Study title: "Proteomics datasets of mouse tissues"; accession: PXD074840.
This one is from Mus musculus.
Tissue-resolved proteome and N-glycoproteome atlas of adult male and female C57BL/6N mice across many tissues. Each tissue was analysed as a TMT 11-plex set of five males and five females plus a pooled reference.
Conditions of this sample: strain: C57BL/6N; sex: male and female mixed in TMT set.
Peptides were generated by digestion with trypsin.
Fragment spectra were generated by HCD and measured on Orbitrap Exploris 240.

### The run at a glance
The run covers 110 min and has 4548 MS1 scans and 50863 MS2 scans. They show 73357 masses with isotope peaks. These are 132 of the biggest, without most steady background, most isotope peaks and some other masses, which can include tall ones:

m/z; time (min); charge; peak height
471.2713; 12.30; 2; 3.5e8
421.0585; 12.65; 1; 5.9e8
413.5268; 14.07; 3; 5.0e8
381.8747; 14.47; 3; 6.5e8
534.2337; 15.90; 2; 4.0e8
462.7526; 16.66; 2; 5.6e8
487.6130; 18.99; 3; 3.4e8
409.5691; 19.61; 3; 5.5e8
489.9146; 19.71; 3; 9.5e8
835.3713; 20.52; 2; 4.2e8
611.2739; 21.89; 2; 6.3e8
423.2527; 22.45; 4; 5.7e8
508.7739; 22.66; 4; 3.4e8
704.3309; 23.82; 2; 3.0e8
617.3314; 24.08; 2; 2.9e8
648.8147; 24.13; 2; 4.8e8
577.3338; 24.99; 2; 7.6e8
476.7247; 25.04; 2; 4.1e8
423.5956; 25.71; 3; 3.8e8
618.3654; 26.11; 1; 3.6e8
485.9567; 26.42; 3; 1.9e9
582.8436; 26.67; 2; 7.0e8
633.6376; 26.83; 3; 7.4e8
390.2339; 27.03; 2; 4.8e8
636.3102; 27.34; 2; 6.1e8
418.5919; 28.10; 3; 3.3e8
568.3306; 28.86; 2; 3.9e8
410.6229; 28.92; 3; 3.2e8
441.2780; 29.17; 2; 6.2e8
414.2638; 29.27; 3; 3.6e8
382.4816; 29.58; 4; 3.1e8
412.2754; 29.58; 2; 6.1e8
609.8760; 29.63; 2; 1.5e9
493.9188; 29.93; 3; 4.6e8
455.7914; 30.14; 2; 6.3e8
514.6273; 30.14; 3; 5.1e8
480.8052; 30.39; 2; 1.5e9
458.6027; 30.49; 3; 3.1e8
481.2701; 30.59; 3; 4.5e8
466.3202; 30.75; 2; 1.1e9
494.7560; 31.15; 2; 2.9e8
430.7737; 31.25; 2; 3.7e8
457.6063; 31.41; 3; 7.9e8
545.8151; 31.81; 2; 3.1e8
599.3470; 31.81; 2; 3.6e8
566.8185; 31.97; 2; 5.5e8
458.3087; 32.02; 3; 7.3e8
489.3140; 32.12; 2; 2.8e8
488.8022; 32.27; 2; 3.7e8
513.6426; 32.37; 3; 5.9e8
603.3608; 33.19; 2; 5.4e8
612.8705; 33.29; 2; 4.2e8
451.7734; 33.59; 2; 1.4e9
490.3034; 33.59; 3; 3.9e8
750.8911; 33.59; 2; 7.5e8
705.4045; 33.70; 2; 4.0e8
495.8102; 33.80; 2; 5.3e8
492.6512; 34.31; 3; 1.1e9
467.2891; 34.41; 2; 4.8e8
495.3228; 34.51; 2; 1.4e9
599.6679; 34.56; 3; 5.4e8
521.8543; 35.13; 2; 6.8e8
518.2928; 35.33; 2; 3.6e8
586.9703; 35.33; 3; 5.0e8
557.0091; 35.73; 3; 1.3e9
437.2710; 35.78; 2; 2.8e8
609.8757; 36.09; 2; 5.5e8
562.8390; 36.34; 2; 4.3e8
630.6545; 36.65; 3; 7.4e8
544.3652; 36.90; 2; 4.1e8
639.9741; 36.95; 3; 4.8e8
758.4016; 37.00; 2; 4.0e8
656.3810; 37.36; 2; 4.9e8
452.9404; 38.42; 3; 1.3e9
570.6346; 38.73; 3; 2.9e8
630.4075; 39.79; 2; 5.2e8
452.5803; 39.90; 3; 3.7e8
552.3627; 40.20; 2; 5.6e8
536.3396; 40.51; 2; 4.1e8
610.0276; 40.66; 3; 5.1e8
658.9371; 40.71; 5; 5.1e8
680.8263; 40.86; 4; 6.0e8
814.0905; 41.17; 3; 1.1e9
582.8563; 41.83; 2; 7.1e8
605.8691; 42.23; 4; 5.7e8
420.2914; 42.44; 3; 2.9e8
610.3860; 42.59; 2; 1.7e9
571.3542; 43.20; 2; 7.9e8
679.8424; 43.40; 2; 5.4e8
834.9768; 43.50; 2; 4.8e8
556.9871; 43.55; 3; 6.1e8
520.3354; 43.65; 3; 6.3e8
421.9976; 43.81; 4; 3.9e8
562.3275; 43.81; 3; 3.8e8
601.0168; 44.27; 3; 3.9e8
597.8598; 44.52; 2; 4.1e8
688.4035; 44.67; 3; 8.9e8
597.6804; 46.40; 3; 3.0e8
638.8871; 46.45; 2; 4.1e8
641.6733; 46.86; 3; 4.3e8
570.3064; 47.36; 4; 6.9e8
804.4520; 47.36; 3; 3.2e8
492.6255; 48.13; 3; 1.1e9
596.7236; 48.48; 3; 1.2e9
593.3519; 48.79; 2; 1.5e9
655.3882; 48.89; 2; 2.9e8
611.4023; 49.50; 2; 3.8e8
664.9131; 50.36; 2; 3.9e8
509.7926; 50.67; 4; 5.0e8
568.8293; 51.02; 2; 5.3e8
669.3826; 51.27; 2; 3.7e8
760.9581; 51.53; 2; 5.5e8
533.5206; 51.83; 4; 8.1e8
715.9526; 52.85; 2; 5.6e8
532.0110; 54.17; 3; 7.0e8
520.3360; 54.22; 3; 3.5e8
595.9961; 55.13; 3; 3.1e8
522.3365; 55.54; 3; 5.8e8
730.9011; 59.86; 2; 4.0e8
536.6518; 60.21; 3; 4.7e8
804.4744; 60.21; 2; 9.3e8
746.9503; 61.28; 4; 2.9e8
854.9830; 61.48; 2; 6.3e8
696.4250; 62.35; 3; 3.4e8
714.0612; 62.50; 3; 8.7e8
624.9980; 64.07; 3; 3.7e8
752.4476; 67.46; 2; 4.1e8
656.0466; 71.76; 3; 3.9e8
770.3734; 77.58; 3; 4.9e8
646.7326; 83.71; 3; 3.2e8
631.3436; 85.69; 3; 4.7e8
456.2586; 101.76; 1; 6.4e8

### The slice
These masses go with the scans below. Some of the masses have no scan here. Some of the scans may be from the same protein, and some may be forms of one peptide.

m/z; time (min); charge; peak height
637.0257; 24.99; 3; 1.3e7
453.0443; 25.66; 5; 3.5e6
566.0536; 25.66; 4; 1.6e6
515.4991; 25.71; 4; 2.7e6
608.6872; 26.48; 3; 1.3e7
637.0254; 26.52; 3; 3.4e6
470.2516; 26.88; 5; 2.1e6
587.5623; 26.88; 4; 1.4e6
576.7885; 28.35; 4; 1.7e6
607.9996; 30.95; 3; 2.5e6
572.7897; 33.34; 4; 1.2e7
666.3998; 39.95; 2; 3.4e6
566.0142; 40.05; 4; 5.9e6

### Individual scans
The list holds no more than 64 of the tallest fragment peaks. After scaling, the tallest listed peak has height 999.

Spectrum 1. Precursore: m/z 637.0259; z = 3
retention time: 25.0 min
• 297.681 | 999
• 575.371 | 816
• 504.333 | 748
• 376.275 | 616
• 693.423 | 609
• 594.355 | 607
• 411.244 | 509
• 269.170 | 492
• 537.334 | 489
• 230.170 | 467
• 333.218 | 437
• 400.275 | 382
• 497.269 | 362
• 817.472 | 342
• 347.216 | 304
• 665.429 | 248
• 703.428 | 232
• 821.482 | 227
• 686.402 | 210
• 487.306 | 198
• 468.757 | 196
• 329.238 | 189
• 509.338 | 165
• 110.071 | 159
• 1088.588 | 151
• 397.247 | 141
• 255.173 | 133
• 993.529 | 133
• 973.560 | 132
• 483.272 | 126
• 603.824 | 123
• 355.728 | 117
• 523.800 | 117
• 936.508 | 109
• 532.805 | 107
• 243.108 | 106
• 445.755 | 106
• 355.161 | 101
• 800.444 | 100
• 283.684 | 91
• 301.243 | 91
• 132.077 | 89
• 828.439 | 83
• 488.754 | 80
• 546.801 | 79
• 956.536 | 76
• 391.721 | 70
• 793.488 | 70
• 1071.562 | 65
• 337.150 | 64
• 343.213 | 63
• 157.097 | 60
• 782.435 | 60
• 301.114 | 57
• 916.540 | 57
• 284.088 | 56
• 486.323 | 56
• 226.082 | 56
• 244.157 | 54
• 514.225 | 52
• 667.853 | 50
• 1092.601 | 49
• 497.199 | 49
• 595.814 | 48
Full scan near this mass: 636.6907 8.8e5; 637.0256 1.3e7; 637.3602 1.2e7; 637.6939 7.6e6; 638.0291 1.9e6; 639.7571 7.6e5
Peptide matches:
- [TMT6plex]-VAHGVQN[Deamidated]GVNQAQK[TMT6plex] - almost certain, 99%
From: Suprabasin (Sbsn, Q8CIT9)
Ion assignments:
mz,ion
376.28,y1
504.33,y2
575.37,y3
703.43,y4
817.47,y5
916.54,y6
973.56,y7
1088.59,y8
329.24,b1
400.28,b2
537.33,b3
269.17,b3^2+
594.36,b4
297.68,b4^2+
693.42,b5
347.22,b5^2+
821.48,b6
411.24,b6^2+
936.51,b7
468.76,b7^2+
993.53,b8
497.27,b8^2+
1092.60,b9
546.80,b9^2+
603.82,b10^2+
667.85,b11^2+
486.32,y2-H2O
487.31,y2-NH3
244.16,y2-NH3^2+
686.40,y4-NH3
800.44,y5-NH3
956.54,y7-NH3
1071.56,y8-NH3
488.75,b8-NH3^2+
301.24,a1
509.34,a3
665.43,a5
793.49,a6
157.10,internal GV
243.11,internal NQ
301.11,internal QN[Deamidated]G
110.07,imm(H)
230.17,whole tag

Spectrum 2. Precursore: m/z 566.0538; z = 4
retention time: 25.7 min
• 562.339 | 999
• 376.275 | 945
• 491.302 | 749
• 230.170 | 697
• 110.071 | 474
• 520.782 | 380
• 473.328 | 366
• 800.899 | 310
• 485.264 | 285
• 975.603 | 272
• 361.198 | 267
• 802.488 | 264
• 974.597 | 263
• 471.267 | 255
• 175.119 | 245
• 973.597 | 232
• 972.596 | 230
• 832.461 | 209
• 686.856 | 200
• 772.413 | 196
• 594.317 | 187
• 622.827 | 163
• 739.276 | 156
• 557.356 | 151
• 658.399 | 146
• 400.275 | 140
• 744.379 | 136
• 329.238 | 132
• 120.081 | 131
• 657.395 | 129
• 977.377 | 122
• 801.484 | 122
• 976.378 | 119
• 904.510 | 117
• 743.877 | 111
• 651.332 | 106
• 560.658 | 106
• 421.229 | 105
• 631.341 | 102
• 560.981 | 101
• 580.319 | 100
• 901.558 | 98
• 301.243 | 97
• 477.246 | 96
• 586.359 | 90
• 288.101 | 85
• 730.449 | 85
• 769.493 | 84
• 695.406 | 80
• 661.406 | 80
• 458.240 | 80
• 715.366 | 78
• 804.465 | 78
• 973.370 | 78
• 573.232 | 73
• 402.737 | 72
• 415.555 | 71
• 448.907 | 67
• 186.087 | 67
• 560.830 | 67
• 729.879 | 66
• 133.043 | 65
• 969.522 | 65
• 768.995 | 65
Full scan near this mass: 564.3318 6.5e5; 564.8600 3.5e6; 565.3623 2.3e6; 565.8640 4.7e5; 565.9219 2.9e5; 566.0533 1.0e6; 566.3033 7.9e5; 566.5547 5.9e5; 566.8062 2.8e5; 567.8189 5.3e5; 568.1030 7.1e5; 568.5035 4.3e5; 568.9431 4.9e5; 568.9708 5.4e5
Peptide matches:
- [TMT6plex]-LGHGTHHAFGQGGNVADK[TMT6plex] - almost certain, 99%
From: Suprabasin (Sbsn, Q8CIT9)
Ion assignments:
mz,ion
376.28,y1
491.30,y2
562.34,y3
661.41,y4
400.28,b2
695.41,b5
832.46,b6
969.52,b7
485.26,b7^2+
520.78,b8^2+
594.32,b9^2+
622.83,b10^2+
415.56,b10^3+
686.86,b11^2+
458.24,b11^3+
715.37,b12^2+
477.25,b12^3+
743.88,b13^2+
800.90,b14^2+
804.47,a6
186.09,internal GQ
110.07,imm(H)
120.08,imm(F)
230.17,whole tag
744.38,b13^2+ M+1

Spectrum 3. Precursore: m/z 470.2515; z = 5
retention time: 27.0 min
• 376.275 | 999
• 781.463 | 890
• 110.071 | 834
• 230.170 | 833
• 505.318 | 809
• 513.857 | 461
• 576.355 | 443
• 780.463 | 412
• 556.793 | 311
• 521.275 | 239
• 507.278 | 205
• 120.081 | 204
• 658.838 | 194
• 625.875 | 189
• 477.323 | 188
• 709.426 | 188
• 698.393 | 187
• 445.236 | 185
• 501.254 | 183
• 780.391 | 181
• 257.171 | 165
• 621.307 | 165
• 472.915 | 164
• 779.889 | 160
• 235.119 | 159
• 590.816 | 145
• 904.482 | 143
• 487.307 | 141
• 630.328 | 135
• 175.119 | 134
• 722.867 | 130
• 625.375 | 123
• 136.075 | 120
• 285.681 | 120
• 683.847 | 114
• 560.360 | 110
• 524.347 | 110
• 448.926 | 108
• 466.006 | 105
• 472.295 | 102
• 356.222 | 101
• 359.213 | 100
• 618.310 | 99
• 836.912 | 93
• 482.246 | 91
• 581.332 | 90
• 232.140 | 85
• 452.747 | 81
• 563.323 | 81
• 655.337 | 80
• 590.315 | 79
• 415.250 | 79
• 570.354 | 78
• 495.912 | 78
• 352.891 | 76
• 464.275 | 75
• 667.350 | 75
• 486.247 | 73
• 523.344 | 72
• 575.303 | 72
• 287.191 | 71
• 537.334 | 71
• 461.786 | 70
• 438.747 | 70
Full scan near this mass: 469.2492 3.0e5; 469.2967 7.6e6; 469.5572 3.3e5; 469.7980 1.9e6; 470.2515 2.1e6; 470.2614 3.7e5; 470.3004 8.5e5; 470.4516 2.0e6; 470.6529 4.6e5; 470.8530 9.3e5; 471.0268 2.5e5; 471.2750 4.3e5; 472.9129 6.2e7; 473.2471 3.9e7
Peptide matches:
- [TMT6plex]-LGHETHHAFGQGGNVAEK[TMT6plex] - almost certain, 99%
From: Suprabasin (Sbsn, Q8CIT9)
Ion assignments:
mz,ion
376.28,y1
505.32,y2
576.36,y3
537.33,b3
904.48,b6
452.75,b6^2+
521.28,b7^2+
556.79,b8^2+
630.33,b9^2+
658.84,b10^2+
722.87,b11^2+
482.25,b11^3+
501.25,b12^3+
779.89,b13^2+
836.91,b14^2+
487.31,y2-H2O
507.28,y8-H2O^2+
110.07,imm(H)
120.08,imm(F)
230.17,whole tag
780.39,b13^2+ M+1

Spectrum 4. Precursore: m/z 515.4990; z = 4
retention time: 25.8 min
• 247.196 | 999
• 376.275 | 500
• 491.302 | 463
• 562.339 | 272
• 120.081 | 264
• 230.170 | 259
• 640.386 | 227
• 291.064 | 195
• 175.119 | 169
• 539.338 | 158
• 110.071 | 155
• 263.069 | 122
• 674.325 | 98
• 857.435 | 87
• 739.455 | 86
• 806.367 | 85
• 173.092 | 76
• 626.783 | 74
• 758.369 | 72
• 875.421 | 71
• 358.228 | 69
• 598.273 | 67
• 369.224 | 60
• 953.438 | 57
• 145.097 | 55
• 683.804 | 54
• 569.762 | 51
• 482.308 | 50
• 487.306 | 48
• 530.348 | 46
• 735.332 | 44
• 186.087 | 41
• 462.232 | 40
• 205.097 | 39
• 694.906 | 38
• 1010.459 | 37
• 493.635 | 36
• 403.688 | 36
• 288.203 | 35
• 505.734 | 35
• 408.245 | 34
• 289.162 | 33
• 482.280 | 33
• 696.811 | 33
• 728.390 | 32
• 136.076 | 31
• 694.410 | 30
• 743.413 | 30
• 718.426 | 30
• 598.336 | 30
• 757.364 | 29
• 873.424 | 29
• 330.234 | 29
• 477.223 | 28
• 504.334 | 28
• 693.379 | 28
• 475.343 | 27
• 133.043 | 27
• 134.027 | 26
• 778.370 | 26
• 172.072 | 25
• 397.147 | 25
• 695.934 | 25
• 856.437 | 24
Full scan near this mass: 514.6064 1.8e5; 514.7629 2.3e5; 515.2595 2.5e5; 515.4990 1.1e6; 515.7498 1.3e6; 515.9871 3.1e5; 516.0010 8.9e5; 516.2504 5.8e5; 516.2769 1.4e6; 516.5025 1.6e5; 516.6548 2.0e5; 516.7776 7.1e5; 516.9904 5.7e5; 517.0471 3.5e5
Peptide matches:
- FGQGAHHAFGQGGNMADK[TMT6plex] - almost certain, 99%
From: Suprabasin (Sbsn, Q8CIT9)
Ion assignments:
mz,ion
376.28,y1
491.30,y2
562.34,y3
693.38,y4
205.10,b2
598.27,b6
735.33,b7
806.37,b8
403.69,b8^2+
953.44,b9
477.22,b9^2+
1010.46,b10
505.73,b10^2+
569.76,b11^2+
626.78,b13^2+
683.80,b14^2+
778.37,a8
110.07,imm(H)
120.08,imm(F)
230.17,whole tag

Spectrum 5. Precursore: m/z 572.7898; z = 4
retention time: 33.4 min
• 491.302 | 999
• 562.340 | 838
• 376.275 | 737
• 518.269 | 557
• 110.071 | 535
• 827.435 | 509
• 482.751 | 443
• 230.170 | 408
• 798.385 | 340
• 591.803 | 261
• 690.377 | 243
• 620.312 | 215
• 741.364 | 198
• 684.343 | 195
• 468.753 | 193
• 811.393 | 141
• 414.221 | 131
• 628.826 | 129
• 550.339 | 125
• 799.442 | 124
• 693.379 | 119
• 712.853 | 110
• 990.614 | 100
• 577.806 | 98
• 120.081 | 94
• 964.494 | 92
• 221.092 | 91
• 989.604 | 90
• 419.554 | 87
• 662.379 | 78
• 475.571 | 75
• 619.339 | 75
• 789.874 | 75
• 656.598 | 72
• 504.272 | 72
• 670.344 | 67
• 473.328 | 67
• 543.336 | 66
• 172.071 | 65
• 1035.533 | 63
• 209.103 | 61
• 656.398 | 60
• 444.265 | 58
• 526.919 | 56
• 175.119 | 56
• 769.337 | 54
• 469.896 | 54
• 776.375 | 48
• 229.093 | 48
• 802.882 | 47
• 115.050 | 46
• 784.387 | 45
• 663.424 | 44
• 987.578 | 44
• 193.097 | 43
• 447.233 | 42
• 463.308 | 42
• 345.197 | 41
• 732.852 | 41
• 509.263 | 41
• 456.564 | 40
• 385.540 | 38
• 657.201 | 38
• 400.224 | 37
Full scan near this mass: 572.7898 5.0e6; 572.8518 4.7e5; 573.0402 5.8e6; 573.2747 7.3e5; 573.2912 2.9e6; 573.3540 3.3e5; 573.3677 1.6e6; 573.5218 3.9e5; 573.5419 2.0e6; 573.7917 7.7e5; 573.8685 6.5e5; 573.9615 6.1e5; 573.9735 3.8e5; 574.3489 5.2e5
Compared with scan 4, the neutral mass is about 229.16 Da heavier. Recurring here: scan 4's y1, y2, y3 and y4. Moved by the same mass, divided by the ion's charge: scan 4's b6 to 827.44, b7 to 964.49, b8 to 1035.53, b8^2+ to 518.27, b9^2+ to 591.80.
Peptide matches:
- [TMT6plex]-FGQGAHHAFGQGGNMADK[TMT6plex] - almost certain, 99%
From: Suprabasin (Sbsn, Q8CIT9)
Ion assignments:
mz,ion
376.28,y1
491.30,y2
562.34,y3
693.38,y4
619.34,b4
690.38,b5
827.44,b6
414.22,b6^2+
964.49,b7
482.75,b7^2+
1035.53,b8
518.27,b8^2+
591.80,b9^2+
620.31,b10^2+
684.34,b11^2+
456.56,b11^3+
712.85,b12^2+
475.57,b12^3+
741.36,b13^2+
798.39,b14^2+
509.26,b8-H2O^2+
732.85,b13-NH3^2+
789.87,b14-NH3^2+
662.38,a5
799.44,a6
115.05,internal GG
172.07,internal GN
209.10,internal AH
229.09,internal GGN
110.07,imm(H)
120.08,imm(F)
230.17,whole tag

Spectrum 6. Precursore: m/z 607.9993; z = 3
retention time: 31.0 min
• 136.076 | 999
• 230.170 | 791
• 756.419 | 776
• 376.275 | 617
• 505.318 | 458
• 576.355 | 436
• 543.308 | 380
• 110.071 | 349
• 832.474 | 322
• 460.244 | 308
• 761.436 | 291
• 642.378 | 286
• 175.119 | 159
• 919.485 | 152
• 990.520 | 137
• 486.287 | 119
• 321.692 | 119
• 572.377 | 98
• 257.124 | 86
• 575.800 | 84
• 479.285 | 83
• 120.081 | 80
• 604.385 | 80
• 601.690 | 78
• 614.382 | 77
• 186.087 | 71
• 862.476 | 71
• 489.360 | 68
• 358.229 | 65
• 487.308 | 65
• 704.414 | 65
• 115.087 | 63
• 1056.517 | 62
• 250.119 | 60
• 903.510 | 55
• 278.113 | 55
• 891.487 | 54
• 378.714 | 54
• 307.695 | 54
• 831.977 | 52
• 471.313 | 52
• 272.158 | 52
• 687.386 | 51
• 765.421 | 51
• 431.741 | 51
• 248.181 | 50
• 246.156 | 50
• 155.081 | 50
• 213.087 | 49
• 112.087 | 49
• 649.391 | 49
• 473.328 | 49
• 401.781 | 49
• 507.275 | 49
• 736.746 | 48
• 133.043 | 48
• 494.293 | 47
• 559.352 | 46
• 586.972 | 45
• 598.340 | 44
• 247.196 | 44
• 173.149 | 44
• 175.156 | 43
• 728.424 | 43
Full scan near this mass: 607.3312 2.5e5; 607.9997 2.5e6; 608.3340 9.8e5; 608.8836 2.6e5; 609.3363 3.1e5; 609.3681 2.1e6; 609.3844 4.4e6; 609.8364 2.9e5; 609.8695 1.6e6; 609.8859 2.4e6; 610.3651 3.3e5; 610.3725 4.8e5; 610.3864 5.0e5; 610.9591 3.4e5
Peptide matches:
- [TMT6plex]-AGQGVNYAAGQAEK[TMT6plex] - almost certain, 99%
From: Suprabasin (Sbsn, Q8CIT9)
Ion assignments:
mz,ion
376.28,y1
505.32,y2
576.36,y3
704.41,y4
761.44,y5
832.47,y6
903.51,y7
358.23,b2
486.29,b3
543.31,b4
642.38,b5
756.42,b6
919.49,b7
990.52,b8
487.31,y2-H2O
687.39,y4-NH3
614.38,a5
728.42,a6
891.49,a7
186.09,internal GQ
250.12,internal NY-CO
257.12,internal AGQ
278.11,internal NY
136.08,imm(Y)
230.17,whole tag

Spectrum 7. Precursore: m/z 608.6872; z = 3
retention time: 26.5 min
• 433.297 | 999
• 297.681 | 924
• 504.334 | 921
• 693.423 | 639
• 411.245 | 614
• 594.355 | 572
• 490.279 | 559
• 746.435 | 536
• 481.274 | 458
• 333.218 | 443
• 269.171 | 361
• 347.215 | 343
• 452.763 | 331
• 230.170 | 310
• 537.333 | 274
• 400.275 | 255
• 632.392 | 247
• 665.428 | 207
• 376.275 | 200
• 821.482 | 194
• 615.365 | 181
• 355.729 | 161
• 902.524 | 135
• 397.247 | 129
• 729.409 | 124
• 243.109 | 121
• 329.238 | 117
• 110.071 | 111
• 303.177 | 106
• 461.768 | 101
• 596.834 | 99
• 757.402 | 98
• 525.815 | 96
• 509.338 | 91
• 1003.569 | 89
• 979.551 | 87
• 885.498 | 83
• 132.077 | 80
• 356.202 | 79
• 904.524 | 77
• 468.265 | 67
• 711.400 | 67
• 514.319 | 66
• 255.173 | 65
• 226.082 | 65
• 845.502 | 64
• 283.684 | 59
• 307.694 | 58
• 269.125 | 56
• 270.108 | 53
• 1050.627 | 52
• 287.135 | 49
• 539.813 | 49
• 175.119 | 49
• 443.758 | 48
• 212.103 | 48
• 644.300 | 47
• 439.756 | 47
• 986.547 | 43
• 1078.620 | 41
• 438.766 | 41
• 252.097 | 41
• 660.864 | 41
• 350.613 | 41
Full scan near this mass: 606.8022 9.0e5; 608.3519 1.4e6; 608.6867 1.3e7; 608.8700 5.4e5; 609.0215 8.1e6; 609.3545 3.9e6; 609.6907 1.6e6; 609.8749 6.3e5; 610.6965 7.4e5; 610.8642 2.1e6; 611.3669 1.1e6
Peptide matches:
- [TMT6plex]-VAHGVQTGVNQAGK[TMT6plex] - almost certain, 99%
From: Suprabasin (Sbsn, Q8CIT9)
Ion assignments:
mz,ion
376.28,y1
433.30,y2
504.33,y3
632.39,y4
746.44,y5
845.50,y6
902.52,y7
1003.57,y8
329.24,b1
400.28,b2
537.33,b3
269.17,b3^2+
594.36,b4
297.68,b4^2+
693.42,b5
347.22,b5^2+
821.48,b6
411.25,b6^2+
461.77,b7^2+
979.55,b8
490.28,b8^2+
1078.62,b9
539.81,b9^2+
596.83,b10^2+
660.86,b11^2+
615.37,y4-NH3
729.41,y5-NH3
885.50,y7-NH3
986.55,y8-NH3
904.52,b7-H2O
452.76,b7-H2O^2+
481.27,b8-H2O^2+
509.34,a3
665.43,a5
1050.63,a9
243.11,internal NQ
269.13,internal QTG-H2O
287.14,internal QTG
110.07,imm(H)
230.17,whole tag

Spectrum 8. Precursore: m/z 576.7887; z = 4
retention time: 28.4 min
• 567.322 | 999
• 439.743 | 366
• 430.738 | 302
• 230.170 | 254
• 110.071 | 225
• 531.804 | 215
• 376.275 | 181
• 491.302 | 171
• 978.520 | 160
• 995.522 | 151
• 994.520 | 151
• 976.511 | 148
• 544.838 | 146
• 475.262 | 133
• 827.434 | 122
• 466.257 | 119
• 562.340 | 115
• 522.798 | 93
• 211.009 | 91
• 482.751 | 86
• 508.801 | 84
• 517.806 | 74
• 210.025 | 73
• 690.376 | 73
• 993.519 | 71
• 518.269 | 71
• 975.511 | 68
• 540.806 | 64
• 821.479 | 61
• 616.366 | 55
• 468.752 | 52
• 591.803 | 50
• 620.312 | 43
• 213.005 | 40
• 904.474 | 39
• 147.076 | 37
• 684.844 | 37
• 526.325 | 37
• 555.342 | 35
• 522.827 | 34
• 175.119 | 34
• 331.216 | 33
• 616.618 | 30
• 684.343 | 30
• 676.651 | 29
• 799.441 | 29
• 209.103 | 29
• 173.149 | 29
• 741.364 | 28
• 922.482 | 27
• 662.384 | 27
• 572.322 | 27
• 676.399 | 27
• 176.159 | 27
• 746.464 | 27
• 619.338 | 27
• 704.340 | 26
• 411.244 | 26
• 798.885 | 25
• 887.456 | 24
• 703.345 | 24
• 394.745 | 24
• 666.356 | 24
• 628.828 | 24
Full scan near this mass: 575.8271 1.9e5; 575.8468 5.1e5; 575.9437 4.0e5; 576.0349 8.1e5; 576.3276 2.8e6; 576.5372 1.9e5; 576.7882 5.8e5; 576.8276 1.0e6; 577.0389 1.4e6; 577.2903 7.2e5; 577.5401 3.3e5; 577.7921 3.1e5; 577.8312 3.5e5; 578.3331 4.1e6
Against scan 5, the neutral mass is about 16.00 Da heavier. Shared peaks include scan 5's b8^2+, b9^2+, b10^2+, b11^2+, b13^2+, y1, y2 and y3.
Peptide matches:
- [TMT6plex]-FGQGAHHAFGQGGNM[Oxidation]ADK[TMT6plex] - almost certain, 99%
From: Suprabasin (Sbsn, Q8CIT9)
Ion assignments:
mz,ion
376.28,y1
491.30,y2
562.34,y3
619.34,b4
690.38,b5
827.43,b6
482.75,b7^2+
518.27,b8^2+
591.80,b9^2+
620.31,b10^2+
684.34,b11^2+
741.36,b13^2+
798.89,y13-H2O^2+
704.34,b12-NH3^2+
662.38,a5
799.44,a6
110.07,imm(H)
230.17,whole tag
684.84,b11^2+ M+1

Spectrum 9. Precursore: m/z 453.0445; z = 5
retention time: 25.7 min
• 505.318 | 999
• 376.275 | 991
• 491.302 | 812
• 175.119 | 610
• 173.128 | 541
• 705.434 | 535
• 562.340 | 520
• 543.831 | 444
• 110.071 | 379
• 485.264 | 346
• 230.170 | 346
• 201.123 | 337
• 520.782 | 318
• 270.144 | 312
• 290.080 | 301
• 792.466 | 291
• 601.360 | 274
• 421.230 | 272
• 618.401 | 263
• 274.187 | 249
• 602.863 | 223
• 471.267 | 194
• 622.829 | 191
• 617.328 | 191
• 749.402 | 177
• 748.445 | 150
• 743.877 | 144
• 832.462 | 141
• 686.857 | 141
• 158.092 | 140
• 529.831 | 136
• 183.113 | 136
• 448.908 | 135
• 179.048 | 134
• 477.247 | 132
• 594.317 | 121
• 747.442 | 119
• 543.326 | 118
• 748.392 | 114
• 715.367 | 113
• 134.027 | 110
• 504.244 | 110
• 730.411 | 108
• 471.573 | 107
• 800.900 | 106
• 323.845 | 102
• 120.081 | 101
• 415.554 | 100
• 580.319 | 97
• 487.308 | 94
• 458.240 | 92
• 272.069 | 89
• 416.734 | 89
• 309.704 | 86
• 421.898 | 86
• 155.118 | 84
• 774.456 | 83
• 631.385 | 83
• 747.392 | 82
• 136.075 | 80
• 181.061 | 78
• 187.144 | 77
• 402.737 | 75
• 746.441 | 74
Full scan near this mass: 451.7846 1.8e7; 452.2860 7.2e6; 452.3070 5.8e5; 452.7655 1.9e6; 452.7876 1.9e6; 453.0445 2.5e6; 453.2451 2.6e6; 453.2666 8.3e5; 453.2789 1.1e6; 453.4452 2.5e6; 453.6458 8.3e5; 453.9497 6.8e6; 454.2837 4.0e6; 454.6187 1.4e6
The same neutral mass as scan 2, in a different charge state and at about the same time. Recurring here: scan 2's b11^3+, b12^2+, b12^3+, b13^2+, b14^2+, y1, y2 and y3.
Peptide matches:
- [TMT6plex]-LGHGTHHAFGQGGNVADK[TMT6plex] - almost certain, 99%
From: Suprabasin (Sbsn, Q8CIT9)
Ion assignments:
mz,ion
376.28,y1
491.30,y2
562.34,y3
832.46,b6
416.73,b6^2+
485.26,b7^2+
323.85,b7^3+
520.78,b8^2+
594.32,b9^2+
622.83,b10^2+
415.55,b10^3+
686.86,b11^2+
458.24,b11^3+
715.37,b12^2+
477.25,b12^3+
743.88,b13^2+
800.90,b14^2+
110.07,imm(H)
120.08,imm(F)
230.17,whole tag

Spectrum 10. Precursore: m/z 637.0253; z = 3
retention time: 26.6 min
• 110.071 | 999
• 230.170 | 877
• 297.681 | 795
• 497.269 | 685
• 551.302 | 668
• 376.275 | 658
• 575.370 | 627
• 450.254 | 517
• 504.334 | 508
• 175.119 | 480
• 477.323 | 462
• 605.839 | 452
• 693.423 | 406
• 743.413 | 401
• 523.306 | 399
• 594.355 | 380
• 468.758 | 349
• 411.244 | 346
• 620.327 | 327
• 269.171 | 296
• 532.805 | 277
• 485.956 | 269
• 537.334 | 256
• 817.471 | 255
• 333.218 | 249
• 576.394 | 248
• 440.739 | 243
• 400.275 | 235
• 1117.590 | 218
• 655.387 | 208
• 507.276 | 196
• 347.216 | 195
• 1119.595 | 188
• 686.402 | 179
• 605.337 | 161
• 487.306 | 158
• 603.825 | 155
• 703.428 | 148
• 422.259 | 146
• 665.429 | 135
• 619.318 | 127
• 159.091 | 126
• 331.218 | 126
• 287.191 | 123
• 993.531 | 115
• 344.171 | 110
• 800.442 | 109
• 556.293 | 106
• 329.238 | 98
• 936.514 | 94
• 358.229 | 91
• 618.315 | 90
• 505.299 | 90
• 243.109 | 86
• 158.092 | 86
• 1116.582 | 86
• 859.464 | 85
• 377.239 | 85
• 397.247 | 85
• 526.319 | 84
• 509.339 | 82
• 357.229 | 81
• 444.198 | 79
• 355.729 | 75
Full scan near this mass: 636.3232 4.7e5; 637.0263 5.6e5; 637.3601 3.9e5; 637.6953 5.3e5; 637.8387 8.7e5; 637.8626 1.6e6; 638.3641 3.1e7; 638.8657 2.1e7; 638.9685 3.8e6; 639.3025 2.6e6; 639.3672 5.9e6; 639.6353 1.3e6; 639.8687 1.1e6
Same precursor as scan 1, but 2 min later. Shared peaks include that scan's b8, b8^2+, b10^2+, y1, y2, y3, y4 and y5.
Peptide matches:
- [TMT6plex]-VAHGVQN[Deamidated]GVNQAQK[TMT6plex] - almost certain, 98%
From: Suprabasin (Sbsn, Q8CIT9)
Ion assignments:
mz,ion
376.28,y1
504.33,y2
575.37,y3
703.43,y4
817.47,y5
329.24,b1
400.28,b2
537.33,b3
269.17,b3^2+
594.36,b4
297.68,b4^2+
693.42,b5
347.22,b5^2+
411.24,b6^2+
936.51,b7
468.76,b7^2+
993.53,b8
497.27,b8^2+
603.83,b10^2+
487.31,y2-NH3
686.40,y4-NH3
800.44,y5-NH3
509.34,a3
665.43,a5
243.11,internal NQ
110.07,imm(H)
230.17,whole tag

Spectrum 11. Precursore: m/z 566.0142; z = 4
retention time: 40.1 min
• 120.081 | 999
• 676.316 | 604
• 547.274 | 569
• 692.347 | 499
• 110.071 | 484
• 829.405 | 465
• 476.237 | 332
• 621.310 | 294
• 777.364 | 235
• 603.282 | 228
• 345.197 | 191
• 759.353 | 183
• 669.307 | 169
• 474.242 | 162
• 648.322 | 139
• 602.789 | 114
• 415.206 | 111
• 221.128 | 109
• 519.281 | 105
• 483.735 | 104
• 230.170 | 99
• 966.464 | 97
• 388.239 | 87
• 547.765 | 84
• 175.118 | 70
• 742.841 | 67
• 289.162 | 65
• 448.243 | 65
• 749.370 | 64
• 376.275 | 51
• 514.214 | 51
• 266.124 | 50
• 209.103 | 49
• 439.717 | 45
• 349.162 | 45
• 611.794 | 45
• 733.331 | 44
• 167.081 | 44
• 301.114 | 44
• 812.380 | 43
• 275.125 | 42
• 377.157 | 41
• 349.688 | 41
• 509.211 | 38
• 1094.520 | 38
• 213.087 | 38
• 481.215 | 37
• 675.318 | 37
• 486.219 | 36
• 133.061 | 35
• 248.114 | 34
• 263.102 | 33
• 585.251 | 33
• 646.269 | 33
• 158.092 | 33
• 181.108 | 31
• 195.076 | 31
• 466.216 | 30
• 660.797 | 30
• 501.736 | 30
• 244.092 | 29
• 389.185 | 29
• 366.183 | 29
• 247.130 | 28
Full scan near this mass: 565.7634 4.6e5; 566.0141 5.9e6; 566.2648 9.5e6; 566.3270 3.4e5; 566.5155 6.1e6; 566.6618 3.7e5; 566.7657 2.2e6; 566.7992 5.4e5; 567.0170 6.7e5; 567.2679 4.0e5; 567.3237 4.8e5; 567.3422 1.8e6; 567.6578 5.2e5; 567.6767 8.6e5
Peptide matches:
- [TMT6plex]-DMAETFDQGAHHAFGQGGR - almost certain, 99%
From: Suprabasin (Sbsn, Q8CIT9)
Ion assignments:
mz,ion
175.12,y1
289.16,y3
474.24,y5
621.31,y6
692.35,y7
829.41,y8
415.21,y8^2+
966.46,y9
483.74,y9^2+
1094.52,y11
547.77,y11^2+
611.79,y12^2+
669.31,y13^2+
742.84,y14^2+
345.20,b1
476.24,b2
547.27,b3
676.32,b4
777.36,b5
158.09,y1-NH3
675.32,y7-NH3
812.38,y8-NH3
603.28,y12-NH3^2+
660.80,y13-NH3^2+
759.35,b5-H2O
448.24,a2
519.28,a3
648.32,a4
749.37,a5
181.11,internal AH-CO
209.10,internal AH
244.09,internal DQ
247.13,internal HH-CO
263.10,internal FD
266.12,internal GAH
275.13,internal HH
301.11,internal DQG
110.07,imm(H)
120.08,imm(F)
230.17,whole tag

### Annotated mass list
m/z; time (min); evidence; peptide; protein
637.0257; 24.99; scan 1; [TMT6plex]-VAHGVQN[Deamidated]GVNQAQK[TMT6plex]; Sbsn
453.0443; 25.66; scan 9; [TMT6plex]-LGHGTHHAFGQGGNVADK[TMT6plex]; Sbsn
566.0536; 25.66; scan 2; [TMT6plex]-LGHGTHHAFGQGGNVADK[TMT6plex]; Sbsn
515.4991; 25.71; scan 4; FGQGAHHAFGQGGNMADK[TMT6plex]; Sbsn
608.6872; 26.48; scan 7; [TMT6plex]-VAHGVQTGVNQAGK[TMT6plex]; Sbsn
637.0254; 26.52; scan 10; [TMT6plex]-VAHGVQN[Deamidated]GVNQAQK[TMT6plex]; Sbsn
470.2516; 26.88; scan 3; [TMT6plex]-LGHETHHAFGQGGNVAEK[TMT6plex]; Sbsn
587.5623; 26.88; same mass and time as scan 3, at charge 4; [TMT6plex]-LGHETHHAFGQGGNVAEK[TMT6plex]; Sbsn
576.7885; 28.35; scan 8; [TMT6plex]-FGQGAHHAFGQGGNM[Oxidation]ADK[TMT6plex]; Sbsn
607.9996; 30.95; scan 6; [TMT6plex]-AGQGVNYAAGQAEK[TMT6plex]; Sbsn
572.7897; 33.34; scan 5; [TMT6plex]-FGQGAHHAFGQGGNMADK[TMT6plex]; Sbsn
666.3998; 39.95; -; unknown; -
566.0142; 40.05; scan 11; [TMT6plex]-DMAETFDQGAHHAFGQGGR; Sbsn

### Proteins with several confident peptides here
- Scans 1, 2, 3, 4, 5, 6, 7, 8, 9, 10 and 11: 7 peptides of Suprabasin (Sbsn, Q8CIT9). These scans cover residues 205-222, 259-276, 295-312, 398-416, 493-506, 547-560 and 601-614 of its 700 residues.